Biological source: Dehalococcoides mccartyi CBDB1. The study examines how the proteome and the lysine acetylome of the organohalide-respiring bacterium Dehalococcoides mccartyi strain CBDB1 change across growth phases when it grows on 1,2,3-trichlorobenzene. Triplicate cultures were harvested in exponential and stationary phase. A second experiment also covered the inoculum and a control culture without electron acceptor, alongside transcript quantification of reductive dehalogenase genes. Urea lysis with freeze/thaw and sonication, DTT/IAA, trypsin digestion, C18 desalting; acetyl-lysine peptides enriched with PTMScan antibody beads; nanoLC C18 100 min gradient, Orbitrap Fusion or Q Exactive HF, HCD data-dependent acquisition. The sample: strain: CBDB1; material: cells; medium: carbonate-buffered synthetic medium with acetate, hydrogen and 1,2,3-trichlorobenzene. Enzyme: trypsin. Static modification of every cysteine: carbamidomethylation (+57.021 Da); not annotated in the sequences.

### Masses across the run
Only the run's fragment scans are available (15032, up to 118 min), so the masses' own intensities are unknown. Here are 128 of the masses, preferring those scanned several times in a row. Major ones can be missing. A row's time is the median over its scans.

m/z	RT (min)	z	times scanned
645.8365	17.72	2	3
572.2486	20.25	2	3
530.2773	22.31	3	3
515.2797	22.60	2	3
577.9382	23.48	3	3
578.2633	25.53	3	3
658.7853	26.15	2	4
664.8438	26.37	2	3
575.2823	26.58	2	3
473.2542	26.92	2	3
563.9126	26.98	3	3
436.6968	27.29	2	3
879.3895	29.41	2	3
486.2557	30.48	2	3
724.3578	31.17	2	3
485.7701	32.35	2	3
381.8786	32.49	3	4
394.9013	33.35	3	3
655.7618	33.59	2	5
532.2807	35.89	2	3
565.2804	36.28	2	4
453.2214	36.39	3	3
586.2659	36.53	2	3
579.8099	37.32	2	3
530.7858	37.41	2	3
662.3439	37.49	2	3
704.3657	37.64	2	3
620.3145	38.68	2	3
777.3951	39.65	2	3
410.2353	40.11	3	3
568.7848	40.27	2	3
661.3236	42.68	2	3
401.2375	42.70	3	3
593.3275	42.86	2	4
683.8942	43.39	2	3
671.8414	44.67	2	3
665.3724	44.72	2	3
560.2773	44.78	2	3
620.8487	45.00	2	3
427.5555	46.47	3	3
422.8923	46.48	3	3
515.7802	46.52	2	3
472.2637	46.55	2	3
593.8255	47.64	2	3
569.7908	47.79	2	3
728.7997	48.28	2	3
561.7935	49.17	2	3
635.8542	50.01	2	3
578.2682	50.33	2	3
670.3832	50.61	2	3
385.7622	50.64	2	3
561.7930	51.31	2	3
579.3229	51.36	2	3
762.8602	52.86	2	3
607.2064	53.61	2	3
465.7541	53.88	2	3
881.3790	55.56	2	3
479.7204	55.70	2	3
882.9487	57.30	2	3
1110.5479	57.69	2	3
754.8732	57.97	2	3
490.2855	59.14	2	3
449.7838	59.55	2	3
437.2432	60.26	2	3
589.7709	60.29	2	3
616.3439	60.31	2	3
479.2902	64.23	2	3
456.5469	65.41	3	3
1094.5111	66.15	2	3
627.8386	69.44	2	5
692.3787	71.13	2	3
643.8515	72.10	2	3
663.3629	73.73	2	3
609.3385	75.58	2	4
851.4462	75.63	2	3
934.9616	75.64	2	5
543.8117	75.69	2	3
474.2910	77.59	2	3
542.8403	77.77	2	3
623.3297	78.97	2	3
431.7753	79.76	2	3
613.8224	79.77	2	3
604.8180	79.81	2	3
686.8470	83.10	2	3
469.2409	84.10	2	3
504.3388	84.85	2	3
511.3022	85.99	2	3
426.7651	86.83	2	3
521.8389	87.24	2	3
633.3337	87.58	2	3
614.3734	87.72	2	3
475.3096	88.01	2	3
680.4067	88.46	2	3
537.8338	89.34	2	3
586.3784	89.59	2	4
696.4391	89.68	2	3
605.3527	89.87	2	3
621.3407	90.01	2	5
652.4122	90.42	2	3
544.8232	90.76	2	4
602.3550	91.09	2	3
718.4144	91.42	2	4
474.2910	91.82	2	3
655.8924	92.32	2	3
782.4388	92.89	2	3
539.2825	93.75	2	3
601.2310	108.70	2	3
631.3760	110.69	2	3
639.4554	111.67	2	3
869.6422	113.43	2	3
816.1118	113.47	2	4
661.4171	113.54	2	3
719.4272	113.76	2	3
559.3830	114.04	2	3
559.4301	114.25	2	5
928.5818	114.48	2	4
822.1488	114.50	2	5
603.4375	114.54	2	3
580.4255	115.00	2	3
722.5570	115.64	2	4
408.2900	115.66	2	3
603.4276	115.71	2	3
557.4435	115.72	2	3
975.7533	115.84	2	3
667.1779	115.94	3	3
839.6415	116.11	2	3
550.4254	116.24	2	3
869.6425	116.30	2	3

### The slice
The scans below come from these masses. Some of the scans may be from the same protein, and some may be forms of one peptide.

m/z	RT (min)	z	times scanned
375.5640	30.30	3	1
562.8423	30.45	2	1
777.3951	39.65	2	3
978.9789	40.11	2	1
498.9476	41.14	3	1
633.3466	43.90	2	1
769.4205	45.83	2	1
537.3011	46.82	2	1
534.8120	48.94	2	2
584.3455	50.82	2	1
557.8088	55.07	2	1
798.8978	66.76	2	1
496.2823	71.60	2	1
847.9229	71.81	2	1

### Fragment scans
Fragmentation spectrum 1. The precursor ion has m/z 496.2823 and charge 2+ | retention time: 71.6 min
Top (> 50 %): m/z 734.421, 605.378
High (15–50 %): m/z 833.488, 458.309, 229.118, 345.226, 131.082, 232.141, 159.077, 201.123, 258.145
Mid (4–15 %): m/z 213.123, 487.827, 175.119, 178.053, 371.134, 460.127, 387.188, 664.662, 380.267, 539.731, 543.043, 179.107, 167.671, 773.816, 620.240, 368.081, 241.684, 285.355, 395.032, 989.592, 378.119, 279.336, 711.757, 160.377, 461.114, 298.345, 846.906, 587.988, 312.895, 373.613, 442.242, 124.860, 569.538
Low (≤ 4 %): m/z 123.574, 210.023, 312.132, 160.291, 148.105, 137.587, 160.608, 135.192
Interpretation: SAVEFILGR [99%]
From: ATP-dependent Clp protease, ATP-binding subunit (clpC, A0A916NU19)
Fragment assignments: a(2) (131.082); b(2) (159.077); y(1) (175.119); internal VE-28 (201.123); internal VE (229.118); y(2) (232.141); b(3) (258.145); y(3) (345.226); b(4) (387.188); y(4) (458.309); y(5) (605.378); y(6) (734.421); y(7) (833.488)

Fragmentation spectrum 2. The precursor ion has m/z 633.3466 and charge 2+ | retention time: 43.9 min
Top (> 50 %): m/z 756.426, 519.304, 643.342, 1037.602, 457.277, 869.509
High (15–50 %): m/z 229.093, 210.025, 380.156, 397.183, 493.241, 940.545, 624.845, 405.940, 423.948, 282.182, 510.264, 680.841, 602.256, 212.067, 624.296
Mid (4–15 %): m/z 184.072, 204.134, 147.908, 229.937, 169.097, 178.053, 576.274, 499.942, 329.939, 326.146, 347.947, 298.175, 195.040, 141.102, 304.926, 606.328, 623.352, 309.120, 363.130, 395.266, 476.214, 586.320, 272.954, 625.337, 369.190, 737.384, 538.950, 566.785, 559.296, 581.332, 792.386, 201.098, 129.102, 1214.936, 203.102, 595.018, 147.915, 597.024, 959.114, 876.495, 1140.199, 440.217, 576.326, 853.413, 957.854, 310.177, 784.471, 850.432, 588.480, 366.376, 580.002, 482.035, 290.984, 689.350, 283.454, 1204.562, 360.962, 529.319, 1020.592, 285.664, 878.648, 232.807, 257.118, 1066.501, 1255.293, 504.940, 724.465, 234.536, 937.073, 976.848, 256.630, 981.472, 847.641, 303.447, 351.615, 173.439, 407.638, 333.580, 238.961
Interpretation: NNPALIGEPGVGK [99%]
From: ATP-dependent Clp protease, ATP-binding subunit (clpC, A0A916NU19)
Fragment assignments: y(1)-18 (129.102); internal PA-28 (141.102); internal PA (169.097); a(2) (201.098); y(2) (204.134); b(2)-17 (212.067); b(2) (229.093); internal PAL (282.182); b(3)-17 (309.120); b(3) (326.146); a(4) (369.190); b(4)-17 (380.156); internal PALI (395.266); b(4) (397.183); y(5) (457.277); b(5)-17 (493.241); b(5) (510.264); y(11)(2+) (519.304); y(12)(2+) (576.326); internal PALIGE (581.332); y(6) (586.320); b(6)-17 (606.328); b(6) (623.352); y(7)-18 (625.337); y(7) (643.342); y(8) (756.426); b(8)-17 (792.386); y(9) (869.509); y(10) (940.545); y(11) (1037.602)

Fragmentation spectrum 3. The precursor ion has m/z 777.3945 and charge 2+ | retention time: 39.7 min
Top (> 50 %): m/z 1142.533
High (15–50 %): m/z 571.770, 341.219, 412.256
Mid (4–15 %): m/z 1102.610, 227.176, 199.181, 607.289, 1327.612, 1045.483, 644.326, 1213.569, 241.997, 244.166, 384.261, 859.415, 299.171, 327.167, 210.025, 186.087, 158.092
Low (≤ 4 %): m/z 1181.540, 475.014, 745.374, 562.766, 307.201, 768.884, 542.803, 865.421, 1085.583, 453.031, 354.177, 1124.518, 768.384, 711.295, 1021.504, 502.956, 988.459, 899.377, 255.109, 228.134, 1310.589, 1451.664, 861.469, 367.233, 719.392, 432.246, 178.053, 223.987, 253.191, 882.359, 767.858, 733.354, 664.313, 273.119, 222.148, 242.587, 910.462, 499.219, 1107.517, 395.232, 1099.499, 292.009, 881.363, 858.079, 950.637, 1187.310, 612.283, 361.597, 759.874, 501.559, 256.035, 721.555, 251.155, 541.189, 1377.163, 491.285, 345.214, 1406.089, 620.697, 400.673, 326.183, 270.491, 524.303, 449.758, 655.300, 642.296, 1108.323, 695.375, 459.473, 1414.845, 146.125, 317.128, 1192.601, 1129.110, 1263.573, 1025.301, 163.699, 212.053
Interpretation: LLNAPGENTPDSTPK [99%]
From: Excisionase family DNA binding protein (cbdbA1412, A0A916KNC0)
Fragment assignments: internal NA-28 (158.092); internal NA (186.087); a(2) (199.181); b(2) (227.176); internal LN (228.134); y(2) (244.166); internal LNA (299.171); b(3) (341.219); y(3) (345.214); a(4) (384.261); b(4)-17 (395.232); b(4) (412.256); y(4) (432.246); internal PGENT (499.219); y(11)-18(2+) (562.766); y(11)(2+) (571.770); y(12)(2+) (607.289); y(6) (644.326); y(13)-18(2+) (655.300); y(13)(2+) (664.313); b(7) (695.375); y(7) (745.374); p-18(2+) (768.384); p-17(2+) (768.884); y(8) (859.415); b(9) (910.462); y(9) (988.459); y(10) (1045.483); y(11)-18 (1124.518); y(11) (1142.533); y(12) (1213.569); y(13)-17 (1310.589); y(13) (1327.612)

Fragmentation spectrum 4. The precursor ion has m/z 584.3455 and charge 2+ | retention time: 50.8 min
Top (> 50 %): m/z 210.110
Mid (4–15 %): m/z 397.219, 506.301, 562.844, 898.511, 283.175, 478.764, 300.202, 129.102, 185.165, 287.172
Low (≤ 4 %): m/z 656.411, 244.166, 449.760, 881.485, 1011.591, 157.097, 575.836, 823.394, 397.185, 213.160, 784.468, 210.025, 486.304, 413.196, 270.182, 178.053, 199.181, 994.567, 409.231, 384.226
Interpretation: (carb)-ILNQGLNKPK [85%]
From: ATP-dependent Clp protease, ATP-binding subunit (clpC, A0A916NU19)
Fragment assignments: a(1) (129.102); b(1) (157.097); y(2) (244.166); b(2) (270.182); b(3) (384.226); y(8)(2+) (449.760); y(4) (486.304); y(9)(2+) (506.301); p-17(2+) (575.836); y(6) (656.411); y(7) (784.468); y(8)-17 (881.485); y(8) (898.511); y(9)-17 (994.567); y(9) (1011.591)

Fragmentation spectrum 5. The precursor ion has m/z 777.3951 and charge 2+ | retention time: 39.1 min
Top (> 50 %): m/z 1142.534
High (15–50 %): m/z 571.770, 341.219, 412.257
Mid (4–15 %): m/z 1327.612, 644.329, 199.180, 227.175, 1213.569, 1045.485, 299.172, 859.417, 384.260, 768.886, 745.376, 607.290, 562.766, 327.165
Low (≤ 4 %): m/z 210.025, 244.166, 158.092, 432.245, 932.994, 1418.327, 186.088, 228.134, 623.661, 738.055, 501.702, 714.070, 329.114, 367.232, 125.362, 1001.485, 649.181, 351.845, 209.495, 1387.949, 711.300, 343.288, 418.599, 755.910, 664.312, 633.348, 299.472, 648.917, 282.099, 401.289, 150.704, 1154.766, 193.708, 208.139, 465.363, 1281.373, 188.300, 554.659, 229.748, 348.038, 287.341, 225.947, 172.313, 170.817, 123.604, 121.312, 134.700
Same precursor as scan 3. The peaks in common include scan 3's y(8), y(10), y(11), y(11)(2+), y(12), y(12)(2+), y(13) and y(13)(2+).
Interpretation: LLNAPGENTPDSTPK [99%]
From: Excisionase family DNA binding protein (cbdbA1412, A0A916KNC0)
Fragment assignments: internal NA-28 (158.092); internal NA (186.088); a(2) (199.180); b(2) (227.175); internal LN (228.134); y(2) (244.166); internal LNA (299.172); b(3) (341.219); a(4) (384.260); b(4) (412.257); y(4) (432.245); y(11)-18(2+) (562.766); y(11)(2+) (571.770); y(12)(2+) (607.290); y(6) (644.329); y(13)(2+) (664.312); y(7) (745.376); p-17(2+) (768.886); y(8) (859.417); y(10) (1045.485); y(11) (1142.534); y(12) (1213.569); y(13) (1327.612)

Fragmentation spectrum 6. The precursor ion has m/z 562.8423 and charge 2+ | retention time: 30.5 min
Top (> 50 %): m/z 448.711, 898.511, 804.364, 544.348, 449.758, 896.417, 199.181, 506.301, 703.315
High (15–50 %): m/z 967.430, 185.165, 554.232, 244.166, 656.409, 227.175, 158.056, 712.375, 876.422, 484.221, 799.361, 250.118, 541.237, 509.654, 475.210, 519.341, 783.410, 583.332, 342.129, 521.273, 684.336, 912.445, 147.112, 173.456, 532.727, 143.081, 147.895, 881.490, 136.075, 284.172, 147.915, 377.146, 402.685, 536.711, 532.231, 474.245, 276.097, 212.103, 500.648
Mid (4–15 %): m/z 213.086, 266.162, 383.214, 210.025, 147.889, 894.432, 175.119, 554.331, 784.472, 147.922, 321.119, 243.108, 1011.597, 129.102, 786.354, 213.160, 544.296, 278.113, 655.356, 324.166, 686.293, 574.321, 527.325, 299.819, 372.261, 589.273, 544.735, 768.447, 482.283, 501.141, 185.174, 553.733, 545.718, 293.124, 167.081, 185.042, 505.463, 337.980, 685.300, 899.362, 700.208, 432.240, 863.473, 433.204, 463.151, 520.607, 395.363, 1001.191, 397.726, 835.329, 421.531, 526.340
Relative to scan 4, the neutral mass is about 43.01 Da lighter. The peaks in common include that scan's y(2), y(6), y(7), y(8), y(8)(2+), y(9) and y(9)(2+). Moved by the same mass: that scan's b(2) to 227.175.
Interpretation: ILNQGLNKPK [99%]
From: ATP-dependent Clp protease, ATP-binding subunit (clpC, A0A916NU19)
Fragment assignments: y(1)-18 (129.102); y(1) (147.112); a(2) (199.181); b(2) (227.175); y(2) (244.166); y(3) (372.261); y(8)(2+) (449.758); y(9)(2+) (506.301); p-17(2+) (554.331); y(6) (656.409); y(7) (784.472); y(8)-17 (881.490); y(8) (898.511); y(9) (1011.597)

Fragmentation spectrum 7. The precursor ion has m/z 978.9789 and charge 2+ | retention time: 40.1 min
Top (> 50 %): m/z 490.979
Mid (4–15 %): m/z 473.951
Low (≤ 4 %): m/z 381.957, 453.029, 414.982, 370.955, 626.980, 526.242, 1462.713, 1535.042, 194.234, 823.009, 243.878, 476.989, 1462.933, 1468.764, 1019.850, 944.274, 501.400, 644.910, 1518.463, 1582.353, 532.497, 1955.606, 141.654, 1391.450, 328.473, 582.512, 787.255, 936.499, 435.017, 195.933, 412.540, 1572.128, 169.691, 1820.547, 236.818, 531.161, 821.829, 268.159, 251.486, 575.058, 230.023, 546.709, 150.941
Interpretation: unknown

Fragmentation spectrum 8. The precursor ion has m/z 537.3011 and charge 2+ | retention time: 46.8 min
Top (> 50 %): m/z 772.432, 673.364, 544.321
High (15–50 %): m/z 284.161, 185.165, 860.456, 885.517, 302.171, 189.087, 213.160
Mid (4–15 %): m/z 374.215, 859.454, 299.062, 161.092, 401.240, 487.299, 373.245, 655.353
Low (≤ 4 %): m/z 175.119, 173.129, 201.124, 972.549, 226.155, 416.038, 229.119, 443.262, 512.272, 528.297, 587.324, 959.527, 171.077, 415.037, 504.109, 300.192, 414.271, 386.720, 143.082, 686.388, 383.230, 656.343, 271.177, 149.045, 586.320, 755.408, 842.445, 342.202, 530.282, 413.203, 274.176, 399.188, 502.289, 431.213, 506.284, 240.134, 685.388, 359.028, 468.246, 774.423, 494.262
Interpretation: TSIVEGLAQR [99%]
From: ATP-dependent Clp protease, ATP-binding subunit (clpC, A0A916NU19)
Fragment assignments: a(2) (161.092); b(2)-18 (171.077); internal SI-28 (173.129); y(1) (175.119); internal IV-28 (185.165); b(2) (189.087); internal SI (201.124); internal IV (213.160); internal VE (229.119); a(3) (274.176); b(3)-18 (284.161); internal SIV (300.192); b(3) (302.171); internal IVE (342.202); a(4) (373.245); y(3) (374.215); b(4)-18 (383.230); y(7)(2+) (386.720); b(4) (401.240); y(8)(2+) (443.262); y(4) (487.299); a(5) (502.289); b(5)-18 (512.272); p-18(2+) (528.297); b(5) (530.282); y(5) (544.321); y(6)-18 (655.353); y(6)-17 (656.343); y(6) (673.364); y(7)-17 (755.408); y(7) (772.432); y(8) (885.517); y(9) (972.549)

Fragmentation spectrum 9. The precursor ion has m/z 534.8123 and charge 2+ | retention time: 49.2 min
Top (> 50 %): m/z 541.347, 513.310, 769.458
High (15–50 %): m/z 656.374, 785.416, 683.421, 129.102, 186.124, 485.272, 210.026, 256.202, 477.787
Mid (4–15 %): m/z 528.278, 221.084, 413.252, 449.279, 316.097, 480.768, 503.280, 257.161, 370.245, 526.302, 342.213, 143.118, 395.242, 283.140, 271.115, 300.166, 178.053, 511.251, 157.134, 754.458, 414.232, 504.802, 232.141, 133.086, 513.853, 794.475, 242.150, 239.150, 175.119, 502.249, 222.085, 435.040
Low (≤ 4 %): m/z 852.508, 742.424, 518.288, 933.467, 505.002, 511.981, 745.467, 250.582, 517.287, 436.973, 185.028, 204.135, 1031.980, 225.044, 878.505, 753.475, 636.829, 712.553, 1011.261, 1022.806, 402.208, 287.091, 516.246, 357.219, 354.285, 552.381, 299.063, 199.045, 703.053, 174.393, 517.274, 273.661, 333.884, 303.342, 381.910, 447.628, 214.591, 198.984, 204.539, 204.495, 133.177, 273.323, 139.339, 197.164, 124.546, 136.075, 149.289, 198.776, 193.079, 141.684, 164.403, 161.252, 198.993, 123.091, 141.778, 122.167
Interpretation: (carb)-AGKLDPVIGR [85%]
From: ATP-dependent Clp protease, ATP-binding subunit (clpC, A0A916NU19)
Fragment assignments: y(1) (175.119); y(2) (232.141); b(3)-17 (283.140); b(3) (300.166); b(4)-18 (395.242); b(4) (413.252); internal GKLD (414.232); y(8)(2+) (449.279); y(9)(2+) (477.787); b(5)-17 (511.251); p-17(2+) (526.302); b(5) (528.278); y(5) (541.347); y(6) (656.374); y(7) (769.458)

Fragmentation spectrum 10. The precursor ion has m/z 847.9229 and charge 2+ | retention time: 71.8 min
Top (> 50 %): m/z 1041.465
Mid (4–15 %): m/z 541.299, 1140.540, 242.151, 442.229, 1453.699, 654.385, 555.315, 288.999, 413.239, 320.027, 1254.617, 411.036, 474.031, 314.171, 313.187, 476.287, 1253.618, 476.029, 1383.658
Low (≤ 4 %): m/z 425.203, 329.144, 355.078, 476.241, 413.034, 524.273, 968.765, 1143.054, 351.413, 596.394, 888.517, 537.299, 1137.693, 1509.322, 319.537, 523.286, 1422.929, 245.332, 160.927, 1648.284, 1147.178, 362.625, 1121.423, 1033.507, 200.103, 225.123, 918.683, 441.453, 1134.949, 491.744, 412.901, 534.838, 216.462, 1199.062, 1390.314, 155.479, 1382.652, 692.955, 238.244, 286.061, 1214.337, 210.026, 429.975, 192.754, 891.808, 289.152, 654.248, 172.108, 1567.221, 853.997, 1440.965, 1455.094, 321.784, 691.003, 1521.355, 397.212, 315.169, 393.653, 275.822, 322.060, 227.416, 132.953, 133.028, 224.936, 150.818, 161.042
Interpretation: IQAELVPGSFGEEYR [90%]
From: Excisionase family DNA binding protein (cbdbA1412, A0A916KNC0)
Fragment assignments: internal QA-28 (172.108); internal QA (200.103); b(2)-17 (225.123); b(2) (242.151); b(3) (313.187); internal AEL (314.171); internal QAE (329.144); internal AELV (413.239); b(4)-17 (425.203); b(4) (442.229); b(5)-18 (537.299); b(5) (555.315); b(6) (654.385); y(9) (1041.465); y(10) (1140.540); y(11) (1253.618); y(11) M+1 (1254.617); y(12) (1382.652); y(13) (1453.699)

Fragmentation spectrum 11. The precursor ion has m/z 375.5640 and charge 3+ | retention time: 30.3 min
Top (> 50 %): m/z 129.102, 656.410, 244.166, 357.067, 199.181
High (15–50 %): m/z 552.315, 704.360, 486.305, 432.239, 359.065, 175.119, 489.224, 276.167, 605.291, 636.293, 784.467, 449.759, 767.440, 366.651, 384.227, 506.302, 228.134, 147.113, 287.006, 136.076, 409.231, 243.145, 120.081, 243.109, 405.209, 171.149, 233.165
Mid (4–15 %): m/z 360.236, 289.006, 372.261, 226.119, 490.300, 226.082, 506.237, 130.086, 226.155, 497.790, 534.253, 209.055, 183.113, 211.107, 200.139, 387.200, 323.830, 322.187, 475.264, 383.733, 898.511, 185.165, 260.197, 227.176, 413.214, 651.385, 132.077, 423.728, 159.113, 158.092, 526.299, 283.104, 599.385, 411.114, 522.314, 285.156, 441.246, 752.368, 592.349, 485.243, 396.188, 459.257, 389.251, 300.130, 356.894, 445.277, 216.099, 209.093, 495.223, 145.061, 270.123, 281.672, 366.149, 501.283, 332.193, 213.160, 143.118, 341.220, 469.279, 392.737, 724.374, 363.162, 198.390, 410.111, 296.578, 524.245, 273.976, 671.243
The same neutral mass as scan 6, in a different charge state and at about the same time. The peaks in common include scan 6's y(1), y(2), y(3), y(6), y(7), y(8), y(8)(2+) and y(9)(2+).
Interpretation: ILNQGLNKPK [99%]
From: ATP-dependent Clp protease, ATP-binding subunit (clpC, A0A916NU19)
Fragment assignments: y(1)-18 (129.102); y(1)-17 (130.086); y(1) (147.113); a(2) (199.181); y(2)-18 (226.155); b(2) (227.176); y(2) (244.166); internal GLN (285.156); internal NQG (300.130); b(3) (341.220); y(3) (372.261); y(7)-17(2+) (384.227); y(7)(2+) (392.737); internal LNQG (413.214); y(8)-17(2+) (441.246); y(8)(2+) (449.759); b(4) (469.279); y(4) (486.305); y(9)-17(2+) (497.790); y(9)(2+) (506.302); b(5) (526.299); y(5) (599.385); y(6) (656.410); y(7)-17 (767.440); y(7) (784.467); y(8) (898.511)

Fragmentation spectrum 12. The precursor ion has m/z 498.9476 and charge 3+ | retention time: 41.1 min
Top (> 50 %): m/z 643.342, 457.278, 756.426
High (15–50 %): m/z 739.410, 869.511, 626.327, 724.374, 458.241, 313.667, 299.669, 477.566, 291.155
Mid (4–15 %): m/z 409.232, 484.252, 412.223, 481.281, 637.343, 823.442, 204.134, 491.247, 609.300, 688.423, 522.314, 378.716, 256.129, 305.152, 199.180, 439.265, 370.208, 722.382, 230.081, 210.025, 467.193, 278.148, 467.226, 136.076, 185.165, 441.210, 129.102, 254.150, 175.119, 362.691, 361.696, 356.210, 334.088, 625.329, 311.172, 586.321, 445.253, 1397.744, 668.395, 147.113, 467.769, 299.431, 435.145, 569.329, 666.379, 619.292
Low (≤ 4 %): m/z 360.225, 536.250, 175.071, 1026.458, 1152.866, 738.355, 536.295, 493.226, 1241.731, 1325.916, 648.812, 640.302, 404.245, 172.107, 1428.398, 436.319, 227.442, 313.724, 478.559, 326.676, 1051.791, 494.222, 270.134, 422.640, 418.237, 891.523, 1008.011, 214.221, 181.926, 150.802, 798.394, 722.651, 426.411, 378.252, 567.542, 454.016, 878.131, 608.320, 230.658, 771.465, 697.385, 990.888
Compared with scan 2, the neutral mass is about 229.14 Da heavier. Shared peaks include scan 2's y(2), y(5), y(6), y(7), y(8) and y(9). Shifted by that mass: scan 2's b(2) to 458.241 (b(4) here), b(4) to 626.327 (b(6) here), b(5) to 739.410 (b(7) here).
Interpretation: TKNNPALIGEPGVGK [99%]
From: ATP-dependent Clp protease, ATP-binding subunit (clpC, A0A916NU19)
Fragment assignments: y(1)-18 (129.102); y(1) (147.113); y(2) (204.134); internal PGV (254.150); b(5)(2+) (278.148); b(6)-17(2+) (305.152); internal PGVG (311.172); b(6)(2+) (313.667); y(4) (360.225); b(7)-17(2+) (361.696); b(7)(2+) (370.208); y(8)(2+) (378.716); b(8)-17(2+) (418.237); b(4)-17 (441.210); y(5) (457.278); b(4) (458.241); y(6) (586.321); b(6)-18 (608.320); b(6)-17 (609.300); y(7)-18 (625.329); b(6) (626.327); y(7) (643.342); b(7)-17 (722.382); b(7) (739.410); y(8) (756.426); y(9) (869.511)

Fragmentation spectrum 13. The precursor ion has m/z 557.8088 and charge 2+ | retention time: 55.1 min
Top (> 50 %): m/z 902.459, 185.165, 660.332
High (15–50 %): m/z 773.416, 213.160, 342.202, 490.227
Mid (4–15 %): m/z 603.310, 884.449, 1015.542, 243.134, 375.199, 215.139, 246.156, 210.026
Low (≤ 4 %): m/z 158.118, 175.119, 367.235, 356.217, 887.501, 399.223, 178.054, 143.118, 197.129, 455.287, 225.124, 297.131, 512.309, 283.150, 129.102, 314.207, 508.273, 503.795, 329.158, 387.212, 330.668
Interpretation: VIELGIDEAR [99%]
From: ATP-dependent Clp protease, ATP-binding subunit (clpC, A0A916NU19)
Fragment assignments: y(1) (175.119); a(2) (185.165); b(2) (213.160); internal IE-28 (215.139); internal IE-18 (225.124); internal IE (243.134); y(2) (246.156); a(3) (314.207); y(6)(2+) (330.668); b(3) (342.202); internal IEL (356.217); y(3) (375.199); y(7)(2+) (387.212); internal LGID (399.223); b(4) (455.287); y(4) (490.227); y(9)(2+) (508.273); b(5) (512.309); y(5) (603.310); y(6) (660.332); y(7) (773.416); y(8)-18 (884.449); y(8) (902.459); y(9) (1015.542)

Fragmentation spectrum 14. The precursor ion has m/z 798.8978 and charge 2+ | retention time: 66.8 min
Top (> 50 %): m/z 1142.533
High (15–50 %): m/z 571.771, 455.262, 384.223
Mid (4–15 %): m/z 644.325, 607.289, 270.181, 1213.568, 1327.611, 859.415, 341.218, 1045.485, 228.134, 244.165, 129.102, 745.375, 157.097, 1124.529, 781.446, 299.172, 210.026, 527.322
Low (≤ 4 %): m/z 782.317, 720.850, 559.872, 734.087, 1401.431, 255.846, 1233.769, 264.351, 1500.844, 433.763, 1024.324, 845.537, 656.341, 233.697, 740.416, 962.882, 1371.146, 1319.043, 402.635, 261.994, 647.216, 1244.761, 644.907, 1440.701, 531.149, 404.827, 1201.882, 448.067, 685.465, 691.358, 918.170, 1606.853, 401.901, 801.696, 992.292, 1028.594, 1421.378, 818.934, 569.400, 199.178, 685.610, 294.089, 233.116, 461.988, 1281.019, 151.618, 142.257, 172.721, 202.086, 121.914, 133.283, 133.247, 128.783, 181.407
Against scan 5, the neutral mass is about 43.01 Da heavier. The peaks in common include that scan's y(7), y(8), y(10), y(11), y(11)(2+), y(12), y(12)(2+) and y(13). Moved by the same mass: that scan's b(2) to 270.181, b(3) to 384.223, b(4) to 455.262.
Interpretation: (carb)-LLNAPGENTPDSTPK [90%]
From: Excisionase family DNA binding protein (cbdbA1412, A0A916KNC0)
Fragment assignments: a(1) (129.102); b(1) (157.097); internal LN (228.134); y(2) (244.165); b(2) (270.181); internal LNA (299.172); b(3) (384.223); b(4) (455.262); y(11)(2+) (571.771); y(12)(2+) (607.289); y(6) (644.325); y(14)(2+) (720.850); y(7) (745.375); y(8) (859.415); y(10) (1045.485); y(11)-18 (1124.529); y(11) (1142.533); y(12) (1213.568); y(13) (1327.611); y(14) (1440.701)

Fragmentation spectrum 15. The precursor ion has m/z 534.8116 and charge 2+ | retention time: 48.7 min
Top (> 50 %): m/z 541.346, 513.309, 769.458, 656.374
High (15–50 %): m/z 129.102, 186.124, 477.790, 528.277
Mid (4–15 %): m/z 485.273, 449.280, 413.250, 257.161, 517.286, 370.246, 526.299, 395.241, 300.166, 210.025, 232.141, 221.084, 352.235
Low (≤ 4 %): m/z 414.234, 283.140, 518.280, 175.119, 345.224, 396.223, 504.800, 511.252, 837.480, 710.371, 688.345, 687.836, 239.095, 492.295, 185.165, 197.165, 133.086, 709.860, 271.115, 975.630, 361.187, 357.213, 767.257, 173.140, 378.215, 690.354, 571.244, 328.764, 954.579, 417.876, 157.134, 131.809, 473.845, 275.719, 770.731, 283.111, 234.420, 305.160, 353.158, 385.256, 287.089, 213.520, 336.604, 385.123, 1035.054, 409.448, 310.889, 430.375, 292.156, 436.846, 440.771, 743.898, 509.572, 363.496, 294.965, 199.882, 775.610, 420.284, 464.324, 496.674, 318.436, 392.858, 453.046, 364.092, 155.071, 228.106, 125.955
Same precursor as scan 9. Recurring here: that scan's b(5), y(1), y(2), y(5), y(6), y(7), y(8)(2+) and y(9)(2+).
Interpretation: (carb)-AGKLDPVIGR [85%]
From: ATP-dependent Clp protease, ATP-binding subunit (clpC, A0A916NU19)
Fragment assignments: y(1) (175.119); internal GK (186.124); y(2) (232.141); b(3)-17 (283.140); b(3) (300.166); y(3) (345.224); internal KLD (357.213); a(4) (385.256); b(4)-18 (395.241); b(4)-17 (396.223); b(4) (413.250); internal GKLD (414.234); y(8)-17(2+) (440.771); y(8)(2+) (449.280); y(9)(2+) (477.790); b(5)-17 (511.252); p-17(2+) (526.299); b(5) (528.277); y(5) (541.346); y(6) (656.374); y(7) (769.458); b(8) (837.480); y(9) (954.579)

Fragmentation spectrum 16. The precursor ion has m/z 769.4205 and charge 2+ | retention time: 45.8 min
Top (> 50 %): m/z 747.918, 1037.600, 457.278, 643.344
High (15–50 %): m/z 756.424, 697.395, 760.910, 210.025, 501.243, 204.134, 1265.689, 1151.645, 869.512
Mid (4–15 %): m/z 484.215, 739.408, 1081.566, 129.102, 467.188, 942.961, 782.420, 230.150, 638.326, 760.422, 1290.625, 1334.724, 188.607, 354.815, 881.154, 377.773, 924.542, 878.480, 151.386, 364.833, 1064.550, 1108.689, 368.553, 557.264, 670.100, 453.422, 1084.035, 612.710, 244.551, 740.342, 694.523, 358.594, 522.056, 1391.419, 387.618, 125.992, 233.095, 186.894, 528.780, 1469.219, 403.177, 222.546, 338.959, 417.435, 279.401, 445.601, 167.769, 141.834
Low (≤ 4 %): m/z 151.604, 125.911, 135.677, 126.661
Relative to scan 12, the neutral mass is about 43.01 Da heavier. Recurring here: that scan's y(2), y(5), y(7), y(8) and y(9). Moved by the same mass: that scan's b(4) to 501.243, b(7) to 782.420.
Interpretation: (carb)-TKNNPALIGEPGVGK [80%]
From: ATP-dependent Clp protease, ATP-binding subunit (clpC, A0A916NU19), if the peptide is right
Fragment assignments: y(1)-18 (129.102); y(2) (204.134); y(5) (457.278); b(4)-17 (484.215); b(4) (501.243); y(7) (643.344); y(14)(2+) (697.395); y(8)-17 (739.408); y(8) (756.424); p-18(2+) (760.422); p-17(2+) (760.910); b(7) (782.420); y(9) (869.512); b(8)-17 (878.480); y(11) (1037.600); b(10) (1081.566); y(12) (1151.645); y(13) (1265.689)

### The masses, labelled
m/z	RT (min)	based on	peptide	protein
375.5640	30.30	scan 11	ILNQGLNKPK	clpC
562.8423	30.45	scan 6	ILNQGLNKPK	clpC
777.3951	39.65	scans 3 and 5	LLNAPGENTPDSTPK	Excisionase family DNA binding protein (A0A916KNC0)
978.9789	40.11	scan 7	unassigned	-
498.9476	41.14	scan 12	TKNNPALIGEPGVGK	clpC
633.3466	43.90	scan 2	NNPALIGEPGVGK	clpC
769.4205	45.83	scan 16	(carb)-TKNNPALIGEPGVGK (uncertain)	clpC, if the peptide is right
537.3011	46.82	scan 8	TSIVEGLAQR	clpC
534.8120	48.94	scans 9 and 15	(carb)-AGKLDPVIGR	clpC
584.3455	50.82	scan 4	(carb)-ILNQGLNKPK	clpC
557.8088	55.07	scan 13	VIELGIDEAR	clpC
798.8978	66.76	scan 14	(carb)-LLNAPGENTPDSTPK	Excisionase family DNA binding protein (A0A916KNC0)
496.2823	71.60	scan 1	SAVEFILGR	clpC
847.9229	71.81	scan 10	IQAELVPGSFGEEYR	Excisionase family DNA binding protein (A0A916KNC0)

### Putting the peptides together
- Scans 1, 2, 4, 6, 8, 9, 11, 12, 13 and 15: 7 peptides of ATP-dependent Clp protease, ATP-binding subunit (clpC, A0A916NU19). These scans cover residues 64-72, 90-99, 144-153, 178-187 and 202-226 of its 824 residues. Scan 16 may belong here too.
- Scans 3, 5, 10 and 14: 2 peptides of Excisionase family DNA binding protein (cbdbA1412, A0A916KNC0). These scans cover residues 31-45 and 106-120 of its 137 residues.